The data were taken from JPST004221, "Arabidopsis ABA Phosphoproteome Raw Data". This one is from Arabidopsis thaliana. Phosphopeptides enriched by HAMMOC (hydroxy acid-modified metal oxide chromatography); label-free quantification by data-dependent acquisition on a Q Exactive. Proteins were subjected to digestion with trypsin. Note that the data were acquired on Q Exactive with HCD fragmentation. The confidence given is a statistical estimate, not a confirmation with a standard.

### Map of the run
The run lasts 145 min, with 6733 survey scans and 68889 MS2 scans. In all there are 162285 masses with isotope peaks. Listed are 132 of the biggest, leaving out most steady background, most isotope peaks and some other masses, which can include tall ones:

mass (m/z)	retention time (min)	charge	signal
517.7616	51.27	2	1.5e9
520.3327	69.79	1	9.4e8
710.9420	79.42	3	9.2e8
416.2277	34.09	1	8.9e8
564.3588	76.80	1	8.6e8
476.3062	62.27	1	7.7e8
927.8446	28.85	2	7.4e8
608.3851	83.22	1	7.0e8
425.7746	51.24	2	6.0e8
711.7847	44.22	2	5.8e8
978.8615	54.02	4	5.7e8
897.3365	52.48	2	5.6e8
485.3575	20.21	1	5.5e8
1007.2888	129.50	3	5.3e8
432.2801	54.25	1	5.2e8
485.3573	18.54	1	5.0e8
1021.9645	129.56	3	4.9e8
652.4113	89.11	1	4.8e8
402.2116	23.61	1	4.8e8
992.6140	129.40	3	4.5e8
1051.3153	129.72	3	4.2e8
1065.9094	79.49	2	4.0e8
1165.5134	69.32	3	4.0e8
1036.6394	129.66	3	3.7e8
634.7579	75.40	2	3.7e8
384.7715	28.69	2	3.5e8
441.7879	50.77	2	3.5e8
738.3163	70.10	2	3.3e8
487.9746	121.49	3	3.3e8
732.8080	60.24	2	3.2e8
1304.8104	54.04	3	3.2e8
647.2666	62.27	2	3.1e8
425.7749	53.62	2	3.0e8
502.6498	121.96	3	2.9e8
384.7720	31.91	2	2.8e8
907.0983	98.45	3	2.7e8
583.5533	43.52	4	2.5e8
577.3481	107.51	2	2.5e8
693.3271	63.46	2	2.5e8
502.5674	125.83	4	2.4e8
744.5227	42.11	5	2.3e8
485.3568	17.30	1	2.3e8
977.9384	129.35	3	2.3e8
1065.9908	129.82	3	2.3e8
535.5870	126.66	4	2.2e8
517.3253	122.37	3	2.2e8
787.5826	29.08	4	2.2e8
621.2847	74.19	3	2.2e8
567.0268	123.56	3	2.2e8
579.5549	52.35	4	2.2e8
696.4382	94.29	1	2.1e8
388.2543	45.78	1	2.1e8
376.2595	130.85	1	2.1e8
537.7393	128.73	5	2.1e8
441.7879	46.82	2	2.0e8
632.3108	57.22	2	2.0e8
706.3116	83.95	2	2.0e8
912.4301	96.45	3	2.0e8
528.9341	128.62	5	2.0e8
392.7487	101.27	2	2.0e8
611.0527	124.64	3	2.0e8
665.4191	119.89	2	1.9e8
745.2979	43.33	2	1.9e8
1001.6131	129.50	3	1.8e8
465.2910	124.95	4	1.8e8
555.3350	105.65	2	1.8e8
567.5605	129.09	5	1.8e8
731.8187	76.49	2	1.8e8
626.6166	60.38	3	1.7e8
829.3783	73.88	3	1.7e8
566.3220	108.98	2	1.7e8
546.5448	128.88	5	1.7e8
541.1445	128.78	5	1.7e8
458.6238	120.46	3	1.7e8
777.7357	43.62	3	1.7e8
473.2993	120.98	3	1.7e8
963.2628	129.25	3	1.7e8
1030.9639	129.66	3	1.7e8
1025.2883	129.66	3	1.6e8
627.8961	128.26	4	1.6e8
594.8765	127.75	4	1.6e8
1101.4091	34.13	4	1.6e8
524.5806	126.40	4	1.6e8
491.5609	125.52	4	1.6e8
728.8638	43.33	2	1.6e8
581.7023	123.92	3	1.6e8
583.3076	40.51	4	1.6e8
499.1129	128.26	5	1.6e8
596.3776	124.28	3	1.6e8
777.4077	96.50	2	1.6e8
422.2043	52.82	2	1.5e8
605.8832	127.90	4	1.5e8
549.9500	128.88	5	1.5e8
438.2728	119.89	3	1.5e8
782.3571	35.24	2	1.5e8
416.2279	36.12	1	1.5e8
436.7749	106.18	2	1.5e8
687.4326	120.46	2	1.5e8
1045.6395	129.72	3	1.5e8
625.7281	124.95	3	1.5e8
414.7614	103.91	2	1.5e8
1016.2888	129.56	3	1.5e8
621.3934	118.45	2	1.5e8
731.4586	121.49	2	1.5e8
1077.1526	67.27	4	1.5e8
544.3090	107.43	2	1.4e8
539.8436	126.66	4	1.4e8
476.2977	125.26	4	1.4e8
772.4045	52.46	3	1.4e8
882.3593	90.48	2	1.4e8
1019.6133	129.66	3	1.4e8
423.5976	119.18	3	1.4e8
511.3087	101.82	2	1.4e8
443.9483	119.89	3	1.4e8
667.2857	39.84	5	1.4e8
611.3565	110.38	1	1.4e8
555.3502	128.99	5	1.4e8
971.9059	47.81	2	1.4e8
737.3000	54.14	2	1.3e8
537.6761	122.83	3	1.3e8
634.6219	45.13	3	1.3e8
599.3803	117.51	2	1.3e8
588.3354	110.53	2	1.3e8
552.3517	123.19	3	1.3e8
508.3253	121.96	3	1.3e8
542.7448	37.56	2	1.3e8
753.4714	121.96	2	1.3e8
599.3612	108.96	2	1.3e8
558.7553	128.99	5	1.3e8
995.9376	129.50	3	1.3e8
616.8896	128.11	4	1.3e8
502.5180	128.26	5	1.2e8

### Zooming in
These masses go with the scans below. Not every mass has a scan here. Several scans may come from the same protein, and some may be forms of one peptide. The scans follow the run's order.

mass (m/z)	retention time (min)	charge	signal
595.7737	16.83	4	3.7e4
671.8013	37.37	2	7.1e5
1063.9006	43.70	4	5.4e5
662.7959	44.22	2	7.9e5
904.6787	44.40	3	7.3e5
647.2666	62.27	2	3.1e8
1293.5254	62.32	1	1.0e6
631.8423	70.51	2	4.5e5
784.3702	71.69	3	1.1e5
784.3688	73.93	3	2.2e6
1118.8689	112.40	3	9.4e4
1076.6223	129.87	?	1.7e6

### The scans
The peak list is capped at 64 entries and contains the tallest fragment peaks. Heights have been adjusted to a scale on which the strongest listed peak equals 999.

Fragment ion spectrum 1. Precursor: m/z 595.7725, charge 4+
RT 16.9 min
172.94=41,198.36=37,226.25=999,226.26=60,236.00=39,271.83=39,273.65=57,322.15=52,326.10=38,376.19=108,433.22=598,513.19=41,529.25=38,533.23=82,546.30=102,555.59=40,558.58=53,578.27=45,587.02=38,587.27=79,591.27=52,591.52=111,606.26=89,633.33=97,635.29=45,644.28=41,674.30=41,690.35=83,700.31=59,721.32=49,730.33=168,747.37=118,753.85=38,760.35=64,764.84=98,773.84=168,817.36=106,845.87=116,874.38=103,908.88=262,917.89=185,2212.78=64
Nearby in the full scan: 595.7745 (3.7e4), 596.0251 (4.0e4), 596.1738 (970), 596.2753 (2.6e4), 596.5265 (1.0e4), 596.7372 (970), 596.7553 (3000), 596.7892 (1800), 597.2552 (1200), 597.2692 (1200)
Assignments: -
Peptide matches: not identified

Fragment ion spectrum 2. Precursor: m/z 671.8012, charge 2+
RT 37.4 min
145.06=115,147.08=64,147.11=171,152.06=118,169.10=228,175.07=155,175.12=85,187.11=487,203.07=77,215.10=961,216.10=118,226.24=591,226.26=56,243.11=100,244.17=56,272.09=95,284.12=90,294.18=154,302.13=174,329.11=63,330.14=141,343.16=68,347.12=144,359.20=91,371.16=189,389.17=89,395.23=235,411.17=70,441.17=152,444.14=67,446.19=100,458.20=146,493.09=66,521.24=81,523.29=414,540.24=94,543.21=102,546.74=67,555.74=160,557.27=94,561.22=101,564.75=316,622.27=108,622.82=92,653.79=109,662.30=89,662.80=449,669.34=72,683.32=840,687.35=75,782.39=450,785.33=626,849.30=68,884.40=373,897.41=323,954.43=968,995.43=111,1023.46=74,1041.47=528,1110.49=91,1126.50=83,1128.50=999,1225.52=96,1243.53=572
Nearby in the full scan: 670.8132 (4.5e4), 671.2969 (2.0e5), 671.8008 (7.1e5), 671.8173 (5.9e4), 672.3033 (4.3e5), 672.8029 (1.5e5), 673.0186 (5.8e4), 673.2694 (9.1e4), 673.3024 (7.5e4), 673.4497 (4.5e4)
Assignments: 147.11 y1 +K; 294.18 y2 +F; 395.23 y3 +T; 523.29 y5 +GA; 683.32 y6 +C[Carbamidomethyl]; 782.39 y7 +V; 897.41 y8 +D; 954.43 y9 +G; 1041.47 y10 +S; 521.24 y10^2+; 1128.50 y11 +S; 564.75 y11^2+; 1243.53 y12 +D; 622.27 y12^2+; 215.10 b2 +VD; 302.13 b3 +S; 389.17 b4 +S; 446.19 b5 +G; 561.22 b6 +D; 1023.46 y10-H2O; 1110.49 y11-H2O; 555.74 y11-H2O^2+; 1225.52 y12-H2O; 284.12 b3-H2O; 371.16 b4-H2O; 543.21 b6-H2O; 187.11 a2; 662.80 precursor-H2O^2+; 145.06 int SG; 147.08 int SS-CO; 175.07 int SS; 203.07 int DS; 347.12 int DSSG
Peptide matches:
1) VDSSGDVC[Carbamidomethyl]GATFK: 99%

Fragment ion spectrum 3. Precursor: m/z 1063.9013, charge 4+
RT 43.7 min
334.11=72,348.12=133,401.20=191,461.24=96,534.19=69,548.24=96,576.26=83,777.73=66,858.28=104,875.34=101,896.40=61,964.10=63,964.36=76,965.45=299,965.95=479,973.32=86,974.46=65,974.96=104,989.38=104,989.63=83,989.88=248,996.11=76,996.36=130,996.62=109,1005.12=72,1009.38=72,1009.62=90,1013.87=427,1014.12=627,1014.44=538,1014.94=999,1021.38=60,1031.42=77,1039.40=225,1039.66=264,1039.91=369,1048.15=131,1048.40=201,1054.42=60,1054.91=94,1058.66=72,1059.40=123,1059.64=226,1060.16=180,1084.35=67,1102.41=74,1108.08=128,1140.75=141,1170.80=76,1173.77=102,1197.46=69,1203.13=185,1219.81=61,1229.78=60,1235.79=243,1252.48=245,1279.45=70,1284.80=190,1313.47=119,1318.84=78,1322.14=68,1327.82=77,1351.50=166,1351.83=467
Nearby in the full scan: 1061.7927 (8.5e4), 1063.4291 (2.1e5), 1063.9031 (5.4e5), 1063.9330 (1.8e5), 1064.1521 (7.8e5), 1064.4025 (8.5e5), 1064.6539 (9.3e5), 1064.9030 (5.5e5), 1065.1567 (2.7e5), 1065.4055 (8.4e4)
Assignments: 461.24 y4; 576.26 y5 +D; 858.28 y7 +S[Phospho]D; 973.32 y8 +D; 1059.40 y27^3+; 1102.41 y28^3+ +E; 1140.75 y29^3+ +D; 1173.77 y30^3+ +V; 1235.79 y32^3+ +GE; 1284.80 y33^3+ +M[Oxidation]; 1327.82 y34^3+ +E; 996.11 y34^4+; 1351.50 y35^3+ +A; 1013.87 y35^4+; 401.20 b4; 548.24 b5 +M[Oxidation]; 875.34 y8-H3PO4; 1084.35 y9-NH3; 1313.47 y11-H2O; 1039.40 precursor-H3PO4^4+; 1059.64 precursor-NH3^4+; 334.11 int EM[Oxidation]G; 348.12 int AEM[Oxidation]; 996.36 y34^4+ iso1; 1014.12 y35^4+ iso1; 1039.66 precursor-H3PO4^4+ iso1; 1039.91 precursor-H3PO4^4+ iso2; 1351.83 y35^3+ iso1
Peptide matches:
1) SIAEM[Oxidation]GEVDEDS[Phospho]ESSAKEEEKTEEADTEQDS[Phospho]DDENAK: 30%
2) SIAEM[Oxidation]GEVDEDSES[Phospho]SAKEEEKTEEADTEQDS[Phospho]DDENAK: 25%
3) SIAEM[Oxidation]GEVDEDSESS[Phospho]AKEEEKTEEADTEQDS[Phospho]DDENAK: 20%
4) SIAEM[Oxidation]GEVDEDSESSAKEEEKTEEADT[Phospho]EQDS[Phospho]DDENAK: 10%
Localization is not certain.

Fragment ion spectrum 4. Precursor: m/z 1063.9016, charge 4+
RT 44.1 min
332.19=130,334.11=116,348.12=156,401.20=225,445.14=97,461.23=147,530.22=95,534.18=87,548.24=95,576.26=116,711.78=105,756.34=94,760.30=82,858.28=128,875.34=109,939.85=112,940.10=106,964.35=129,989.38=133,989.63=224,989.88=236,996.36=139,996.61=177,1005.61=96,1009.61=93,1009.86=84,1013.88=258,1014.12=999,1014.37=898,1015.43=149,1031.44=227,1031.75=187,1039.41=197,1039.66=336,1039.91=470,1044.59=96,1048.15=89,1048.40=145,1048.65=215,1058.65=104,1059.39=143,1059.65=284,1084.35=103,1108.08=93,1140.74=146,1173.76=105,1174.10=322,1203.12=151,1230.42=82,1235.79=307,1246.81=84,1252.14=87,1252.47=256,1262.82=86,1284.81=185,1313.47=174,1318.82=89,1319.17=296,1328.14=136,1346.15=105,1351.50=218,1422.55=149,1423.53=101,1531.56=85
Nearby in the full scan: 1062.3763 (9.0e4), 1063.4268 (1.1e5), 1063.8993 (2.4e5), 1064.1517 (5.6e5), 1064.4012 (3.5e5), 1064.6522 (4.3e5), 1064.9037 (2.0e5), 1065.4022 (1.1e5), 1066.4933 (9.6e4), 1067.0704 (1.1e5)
Assignments: 332.19 y3 +NAK; 461.23 y4 +E; 576.26 y5 +D; 858.28 y7 +S[Phospho]D; 1230.42 y10 +EQD; 1059.39 y27^3+; 1140.74 y29^3+ +DE; 1173.76 y30^3+ +V; 1235.79 y32^3+ +GE; 401.20 b4; 548.24 b5 +M[Oxidation]; 760.30 y7-H3PO4; 875.34 y8-H3PO4; 530.22 b5-H2O; 1039.41 precursor-H3PO4^4+; 1059.65 precursor-NH3^4+; 334.11 int EM[Oxidation]G; 348.12 int AEM[Oxidation]; 1039.66 precursor-H3PO4^4+ iso1; 1039.91 precursor-H3PO4^4+ iso2; 1174.10 y30^3+ iso1
Peptide matches:
1) SIAEM[Oxidation]GEVDEDS[Phospho]ESSAKEEEKTEEADTEQDS[Phospho]DDENAK: 25%
2) SIAEM[Oxidation]GEVDEDSES[Phospho]SAKEEEKTEEADTEQDS[Phospho]DDENAK: 20%
3) SIAEM[Oxidation]GEVDEDSESS[Phospho]AKEEEKTEEADTEQDS[Phospho]DDENAK: 20%
4) SIAEM[Oxidation]GEVDEDSESSAKEEEKTEEADT[Phospho]EQDS[Phospho]DDENAK: 10%
Localization is not certain.

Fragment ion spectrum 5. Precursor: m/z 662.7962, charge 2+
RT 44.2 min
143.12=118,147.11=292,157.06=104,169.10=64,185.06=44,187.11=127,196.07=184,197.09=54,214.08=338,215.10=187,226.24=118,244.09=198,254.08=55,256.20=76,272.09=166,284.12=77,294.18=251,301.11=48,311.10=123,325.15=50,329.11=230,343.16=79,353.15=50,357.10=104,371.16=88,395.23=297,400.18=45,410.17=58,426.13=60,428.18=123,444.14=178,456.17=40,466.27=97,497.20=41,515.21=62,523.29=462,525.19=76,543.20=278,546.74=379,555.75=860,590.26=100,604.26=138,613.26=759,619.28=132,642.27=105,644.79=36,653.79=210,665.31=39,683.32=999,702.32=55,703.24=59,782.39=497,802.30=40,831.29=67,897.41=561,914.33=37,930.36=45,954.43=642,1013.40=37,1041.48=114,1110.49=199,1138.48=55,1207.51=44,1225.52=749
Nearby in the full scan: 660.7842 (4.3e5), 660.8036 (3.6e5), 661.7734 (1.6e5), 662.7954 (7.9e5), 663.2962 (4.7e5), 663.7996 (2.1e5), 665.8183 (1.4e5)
Compared with scan 2, this peptide measures about 18.01 Da lighter. Recurring here: scan 2's y2, y3, y5, y6, y7, y8, y9 and y10. Shifted by that mass: scan 2's b3 to 284.12, b4 to 371.16, b5 to 428.18, b6 to 543.20, y11 to 1110.49.
Assignments: 147.11 y1 +K; 294.18 y2 +F; 395.23 y3 +T; 466.27 y4 +A; 523.29 y5 +G; 683.32 y6 +C[Carbamidomethyl]; 782.39 y7 +V; 897.41 y8 +D; 954.43 y9 +G; 1041.48 y10 +S; 1110.49 y11 +S[Dehydrated]; 555.75 y11^2+; 1225.52 y12 +D; 613.26 y12^2+; 215.10 b2 +VD; 284.12 b3 +S[Dehydrated]; 371.16 b4 +S; 428.18 b5 +G; 543.20 b6 +D; 642.27 b7 +V; 802.30 b8 +C[Carbamidomethyl]; 930.36 b10 +GA; 665.31 y6-H2O; 546.74 y11-H2O^2+; 1207.51 y12-H2O; 604.26 y12-H2O^2+; 197.09 b2-H2O; 353.15 b4-H2O; 410.17 b5-H2O; 525.19 b6-H2O; 1013.40 b11-H2O; 187.11 a2; 343.16 a4; 400.18 a5; 515.21 a6; 653.79 precursor-H2O^2+; 157.06 int S[Dehydrated]S; 185.06 int DS[Dehydrated]; 196.07 int S[Dehydrated]SG-H2O; 214.08 int S[Dehydrated]SG; 254.08 int DS[Dehydrated]S-H2O; 272.09 int DS[Dehydrated]S; 329.11 int DS[Dehydrated]SG
Peptide matches:
1) VDS[Dehydrated]SGDVC[Carbamidomethyl]GATFK: 85%
2) VDSS[Dehydrated]GDVC[Carbamidomethyl]GATFK: 5%
Localization is not certain.

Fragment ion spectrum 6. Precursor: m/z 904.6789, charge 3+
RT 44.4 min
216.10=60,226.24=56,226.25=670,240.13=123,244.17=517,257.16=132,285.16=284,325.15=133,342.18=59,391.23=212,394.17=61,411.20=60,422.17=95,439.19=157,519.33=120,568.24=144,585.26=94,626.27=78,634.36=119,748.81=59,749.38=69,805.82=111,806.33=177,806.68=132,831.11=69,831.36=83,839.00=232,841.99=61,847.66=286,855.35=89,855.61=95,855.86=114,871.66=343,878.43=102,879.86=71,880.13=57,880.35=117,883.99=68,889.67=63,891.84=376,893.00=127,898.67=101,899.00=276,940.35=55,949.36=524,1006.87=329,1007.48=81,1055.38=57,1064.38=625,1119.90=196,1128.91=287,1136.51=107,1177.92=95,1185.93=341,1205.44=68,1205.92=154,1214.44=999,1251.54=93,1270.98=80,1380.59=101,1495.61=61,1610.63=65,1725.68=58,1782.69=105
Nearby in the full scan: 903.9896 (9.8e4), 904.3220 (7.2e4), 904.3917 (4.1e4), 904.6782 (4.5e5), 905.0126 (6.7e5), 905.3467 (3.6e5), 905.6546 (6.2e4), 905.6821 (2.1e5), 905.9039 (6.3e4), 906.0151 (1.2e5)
Assignments: 244.17 y2 +PK; 391.23 y3 +F; 519.33 y4 +K; 634.36 y5 +D; 749.38 y6 +D; 878.43 y7 +E; 1136.51 y9 +EE; 1251.54 y10 +D; 626.27 y10^2+; 1380.59 y11 +E; 1495.61 y12 +D; 1610.63 y13 +D; 805.82 y13^2+; 1725.68 y14 +D; 1782.69 y15 +G; 891.84 y15^2+; 949.36 y16^2+ +D; 1006.87 y17^2+ +D; 1064.38 y18^2+ +D; 1128.91 y19^2+ +E; 1185.93 y20^2+ +N; 1214.44 y21^2+ +G; 1270.98 y22^2+ +I; 847.66 y22^3+; 285.16 b3 +GNI; 342.18 b4 +G; 585.26 b6 +NE; 940.35 y16-H2O^2+; 1055.38 y18-H2O^2+; 1119.90 y19-H2O^2+; 1205.44 y21-H2O^2+; 1205.92 y21-NH3^2+; 325.15 b4-NH3; 439.19 b5-NH3; 568.24 b6-NH3; 257.16 a3; 898.67 precursor-H2O^3+; 899.00 precursor-NH3^3+
Peptide matches:
1) GNIGNEDDDGDDDEDEEEDDKFPK: 99%

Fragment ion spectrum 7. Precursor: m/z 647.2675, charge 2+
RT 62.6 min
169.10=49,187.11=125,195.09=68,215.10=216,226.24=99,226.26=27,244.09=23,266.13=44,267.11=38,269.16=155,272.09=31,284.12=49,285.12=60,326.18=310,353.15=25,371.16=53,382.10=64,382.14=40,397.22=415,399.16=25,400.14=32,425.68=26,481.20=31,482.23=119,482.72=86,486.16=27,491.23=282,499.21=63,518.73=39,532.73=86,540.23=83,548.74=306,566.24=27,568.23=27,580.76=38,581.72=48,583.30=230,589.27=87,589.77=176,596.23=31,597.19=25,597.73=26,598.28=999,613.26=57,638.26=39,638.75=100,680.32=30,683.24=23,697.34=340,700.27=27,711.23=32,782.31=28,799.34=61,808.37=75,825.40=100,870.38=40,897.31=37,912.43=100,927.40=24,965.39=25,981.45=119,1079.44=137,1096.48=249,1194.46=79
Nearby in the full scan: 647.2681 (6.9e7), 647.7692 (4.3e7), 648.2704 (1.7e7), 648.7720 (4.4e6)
Assignments: 269.16 y2 +HI; 326.18 y3 +G; 397.22 y4 +A; 583.30 y5 +W; 697.34 y6 +N; 825.40 y7 +Q; 912.43 y8 +S; 1079.44 y9 +S[Phospho]; 1194.46 y10 +D; 597.73 y10^2+; 215.10 b2 +VD; 382.10 b3 +S[Phospho]; 597.19 b5 +SQ; 711.23 b6 +N; 897.31 b7 +W; 581.72 b10^2+ +AGH; 680.32 y6-NH3; 808.37 y7-NH3; 981.45 y9-H3PO4; 491.23 y9-H3PO4^2+; 1096.48 y10-H3PO4; 548.74 y10-H3PO4^2+; 284.12 b3-H3PO4; 371.16 b4-H3PO4; 499.21 b5-H3PO4; 613.26 b6-H3PO4; 799.34 b7-H3PO4; 870.38 b8-H3PO4; 927.40 b9-H3PO4; 532.73 b10-H3PO4^2+; 187.11 a2; 683.24 a6; 598.28 precursor-H3PO4^2+; 638.26 precursor-H2O^2+; 638.75 precursor-NH3^2+; 195.09 int GH; 266.13 int AGH
Peptide matches:
1) VDS[Phospho]SQNWAGHI: 99%

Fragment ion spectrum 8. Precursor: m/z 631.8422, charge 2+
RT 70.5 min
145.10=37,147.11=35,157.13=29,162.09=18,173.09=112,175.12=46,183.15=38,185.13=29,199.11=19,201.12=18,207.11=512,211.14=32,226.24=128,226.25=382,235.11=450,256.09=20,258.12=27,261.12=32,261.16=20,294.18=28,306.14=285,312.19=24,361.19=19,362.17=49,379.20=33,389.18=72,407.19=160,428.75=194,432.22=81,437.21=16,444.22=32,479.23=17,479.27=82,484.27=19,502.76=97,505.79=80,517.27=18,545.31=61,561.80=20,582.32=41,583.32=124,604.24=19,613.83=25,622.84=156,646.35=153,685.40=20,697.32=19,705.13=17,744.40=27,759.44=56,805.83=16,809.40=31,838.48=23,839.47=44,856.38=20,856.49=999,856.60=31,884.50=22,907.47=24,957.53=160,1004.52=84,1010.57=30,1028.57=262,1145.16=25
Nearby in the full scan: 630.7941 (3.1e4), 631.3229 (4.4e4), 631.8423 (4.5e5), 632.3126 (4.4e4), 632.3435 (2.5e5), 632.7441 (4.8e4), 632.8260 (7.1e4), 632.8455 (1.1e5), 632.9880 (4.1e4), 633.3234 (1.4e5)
Assignments: 147.11 y1 +K; 261.16 y2 +N; 432.22 y4 +GN; 545.31 y5 +L; 646.35 y6 +T; 759.44 y7 +L; 856.49 y8 +P; 428.75 y8^2+; 957.53 y9 +T; 479.27 y9^2+; 1028.57 y10 +A; 235.11 b2 +SF; 306.14 b3 +A; 407.19 b4 +T; 838.48 y8-H2O; 839.47 y8-NH3; 1010.57 y10-H2O; 505.79 y10-H2O^2+; 389.18 b4-H2O; 207.11 a2; 379.20 a4; 622.84 precursor-H2O^2+; 145.10 int AT-CO; 173.09 int AT; 183.15 int PL-CO; 199.11 int TP; 211.14 int PL; 294.18 int TPL-H2O; 312.19 int TPL
Peptide matches:
1) SFATPLTLGNNK: 99%

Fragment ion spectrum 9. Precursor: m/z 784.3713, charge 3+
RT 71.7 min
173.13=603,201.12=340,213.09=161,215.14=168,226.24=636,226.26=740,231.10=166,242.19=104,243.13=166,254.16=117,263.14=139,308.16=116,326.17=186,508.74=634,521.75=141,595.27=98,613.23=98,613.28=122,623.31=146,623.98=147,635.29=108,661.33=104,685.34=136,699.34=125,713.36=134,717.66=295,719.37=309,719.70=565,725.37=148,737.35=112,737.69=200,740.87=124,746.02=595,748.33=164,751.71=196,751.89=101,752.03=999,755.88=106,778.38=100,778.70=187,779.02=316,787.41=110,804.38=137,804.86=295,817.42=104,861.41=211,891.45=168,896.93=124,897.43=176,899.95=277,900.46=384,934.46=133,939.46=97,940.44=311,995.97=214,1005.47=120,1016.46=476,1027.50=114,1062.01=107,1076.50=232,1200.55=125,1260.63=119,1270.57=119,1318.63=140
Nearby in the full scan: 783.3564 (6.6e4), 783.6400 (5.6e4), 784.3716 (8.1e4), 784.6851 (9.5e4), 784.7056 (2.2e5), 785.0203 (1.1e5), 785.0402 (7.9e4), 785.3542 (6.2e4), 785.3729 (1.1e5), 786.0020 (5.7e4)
Assignments: 939.46 y9; 1260.63 y12 +SPH; 899.95 y17^2+; 717.66 y20^3+ +ANS[Phospho]; 201.12 b2 +TV; 242.19 y2-H2O; 891.45 y17-NH3^2+; 934.46 y18-H3PO4^2+; 173.13 a2; 751.71 precursor-H3PO4^3+; 778.38 precursor-H2O^3+; 778.70 precursor-NH3^3+; 900.46 y17^2+ iso1
Peptide matches:
1) TVANS[Phospho]PEALQSPHSSESAFALK: 55%

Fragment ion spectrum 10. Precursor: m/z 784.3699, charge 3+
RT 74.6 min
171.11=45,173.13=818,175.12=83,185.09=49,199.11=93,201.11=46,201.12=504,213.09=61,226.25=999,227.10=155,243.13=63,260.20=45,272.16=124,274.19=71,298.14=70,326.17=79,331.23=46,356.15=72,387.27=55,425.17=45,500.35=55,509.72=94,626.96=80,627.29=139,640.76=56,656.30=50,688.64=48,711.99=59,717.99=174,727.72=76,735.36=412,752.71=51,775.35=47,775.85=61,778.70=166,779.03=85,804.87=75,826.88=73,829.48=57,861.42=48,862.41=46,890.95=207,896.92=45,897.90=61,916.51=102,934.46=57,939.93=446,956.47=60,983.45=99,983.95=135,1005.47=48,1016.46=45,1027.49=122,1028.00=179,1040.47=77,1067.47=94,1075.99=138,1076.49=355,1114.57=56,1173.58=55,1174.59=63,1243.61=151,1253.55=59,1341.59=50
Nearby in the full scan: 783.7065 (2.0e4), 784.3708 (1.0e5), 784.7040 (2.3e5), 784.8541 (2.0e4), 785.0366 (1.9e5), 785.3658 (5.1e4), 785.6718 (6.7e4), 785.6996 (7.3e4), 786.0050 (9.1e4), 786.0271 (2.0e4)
Assignments: 260.20 y2 +LK; 331.23 y3 +A; 1173.58 y11; 826.88 y15^2+; 939.93 y17^2+ +PE; 983.45 y18^2+ +S; 1040.47 y19^2+ +N; 1075.99 y20^2+ +A; 201.12 b2 +TV; 272.16 b3 +A; 890.95 y17-H3PO4^2+; 934.46 y18-H3PO4^2+; 1067.47 y20-NH3^2+; 173.13 a2; 778.70 precursor-NH3^3+; 298.14 int PEA; 983.95 y18^2+ iso1; 1174.59 y11 iso1
Peptide matches:
1) TVANSPEALQS[Phospho]PHSSESAFALK: 30%
2) TVANSPEALQSPHSS[Phospho]ESAFALK: 25%
3) TVANSPEALQSPHS[Phospho]SESAFALK: 20%
4) TVANSPEALQSPHSSES[Phospho]AFALK: 15%
Localization is not certain.

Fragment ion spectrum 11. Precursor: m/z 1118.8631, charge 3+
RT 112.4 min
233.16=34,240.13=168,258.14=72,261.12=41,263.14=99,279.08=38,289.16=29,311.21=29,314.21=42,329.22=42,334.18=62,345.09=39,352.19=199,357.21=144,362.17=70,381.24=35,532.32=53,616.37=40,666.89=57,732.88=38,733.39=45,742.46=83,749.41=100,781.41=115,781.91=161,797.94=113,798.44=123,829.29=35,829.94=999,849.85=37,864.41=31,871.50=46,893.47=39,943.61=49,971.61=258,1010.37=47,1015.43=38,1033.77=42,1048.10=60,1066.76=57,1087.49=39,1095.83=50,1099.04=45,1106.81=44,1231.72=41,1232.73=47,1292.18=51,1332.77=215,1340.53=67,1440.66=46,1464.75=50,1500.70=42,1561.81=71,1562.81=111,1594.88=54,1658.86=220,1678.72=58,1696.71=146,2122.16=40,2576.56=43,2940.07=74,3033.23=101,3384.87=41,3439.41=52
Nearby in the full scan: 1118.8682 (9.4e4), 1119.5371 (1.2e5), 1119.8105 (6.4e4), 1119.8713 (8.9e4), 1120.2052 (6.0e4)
Assignments: 532.32 y4; 742.46 y6 +PL; 871.50 y7 +E; 1464.75 y12; 732.88 y12^2+; 1561.81 y13 +P; 781.41 y13^2+; 1658.86 y14 +P; 829.94 y14^2+; 258.14 b3 +GSL; 357.21 b4 +V; 1696.71 b17; 749.41 y13-CH4SO^2+; 797.94 y14-CH4SO^2+; 240.13 b3-H2O; 1678.72 b17-H2O; 329.22 a4; 733.39 y12^2+ iso1; 781.91 y13^2+ iso1; 798.44 y14-CH4SO^2+ iso1; 1562.81 y13 iso1
Peptide matches:
1) GSLVPSS[Phospho]PNSM[Oxidation]AAATTQPPPM[Oxidation]YSVEPLPLFR: 60%
2) GSLVPS[Phospho]SPNSM[Oxidation]AAATTQPPPM[Oxidation]YSVEPLPLFR: 15%
3) GSLVPSSPNS[Phospho]M[Oxidation]AAATTQPPPM[Oxidation]YSVEPLPLFR: 5%
Localization is not certain.

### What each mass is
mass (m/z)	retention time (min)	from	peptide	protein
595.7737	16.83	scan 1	no label	-
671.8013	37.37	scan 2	VDSSGDVC[Carbamidomethyl]GATFK	DUF3700 domain-containing protein (A0A178U6D3)
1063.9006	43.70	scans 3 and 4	SIAEM[Oxidation]GEVDEDS[Phospho]ESSAKEEEKTEEADTEQDS[Phospho]DDENAK (only a guess)	DUF7798 domain-containing protein (A0A178VMJ6), if the peptide is right
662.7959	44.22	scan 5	VDS[Dehydrated]SGDVC[Carbamidomethyl]GATFK (site uncertain)	DUF3700 domain-containing protein (A0A178U6D3)
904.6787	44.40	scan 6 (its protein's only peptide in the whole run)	GNIGNEDDDGDDDEDEEEDDKFPK	Saposin B-type domain-containing protein (A0A5S9XX06) (rests on one peptide)
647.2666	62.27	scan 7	VDS[Phospho]SQNWAGHI	DUF3700 domain-containing protein (A0A178U6D3)
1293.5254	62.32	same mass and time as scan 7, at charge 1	VDS[Phospho]SQNWAGHI	DUF3700 domain-containing protein (A0A178U6D3)
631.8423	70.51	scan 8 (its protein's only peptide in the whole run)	SFATPLTLGNNK	SBT3.6 (rests on one peptide)
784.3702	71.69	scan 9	TVANS[Phospho]PEALQSPHSSESAFALK (uncertain)	DUF3700 domain-containing protein (A0A178U6D3), if the peptide is right
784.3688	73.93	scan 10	TVANSPEALQS[Phospho]PHSSESAFALK (site uncertain)	DUF3700 domain-containing protein (A0A178U6D3)
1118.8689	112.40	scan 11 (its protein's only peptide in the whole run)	GSLVPSS[Phospho]PNSM[Oxidation]AAATTQPPPM[Oxidation]YSVEPLPLFR (site uncertain)	B'ALPHA (rests on one peptide)
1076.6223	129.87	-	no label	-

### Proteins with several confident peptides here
- Scans 2, 5, 7 and 10: 3 peptides of DUF3700 domain-containing protein (At5g43830, A0A178U6D3). These scans cover residues 8-29, 214-226 and 241-251 of its 251 residues. Scan 9 may belong here too.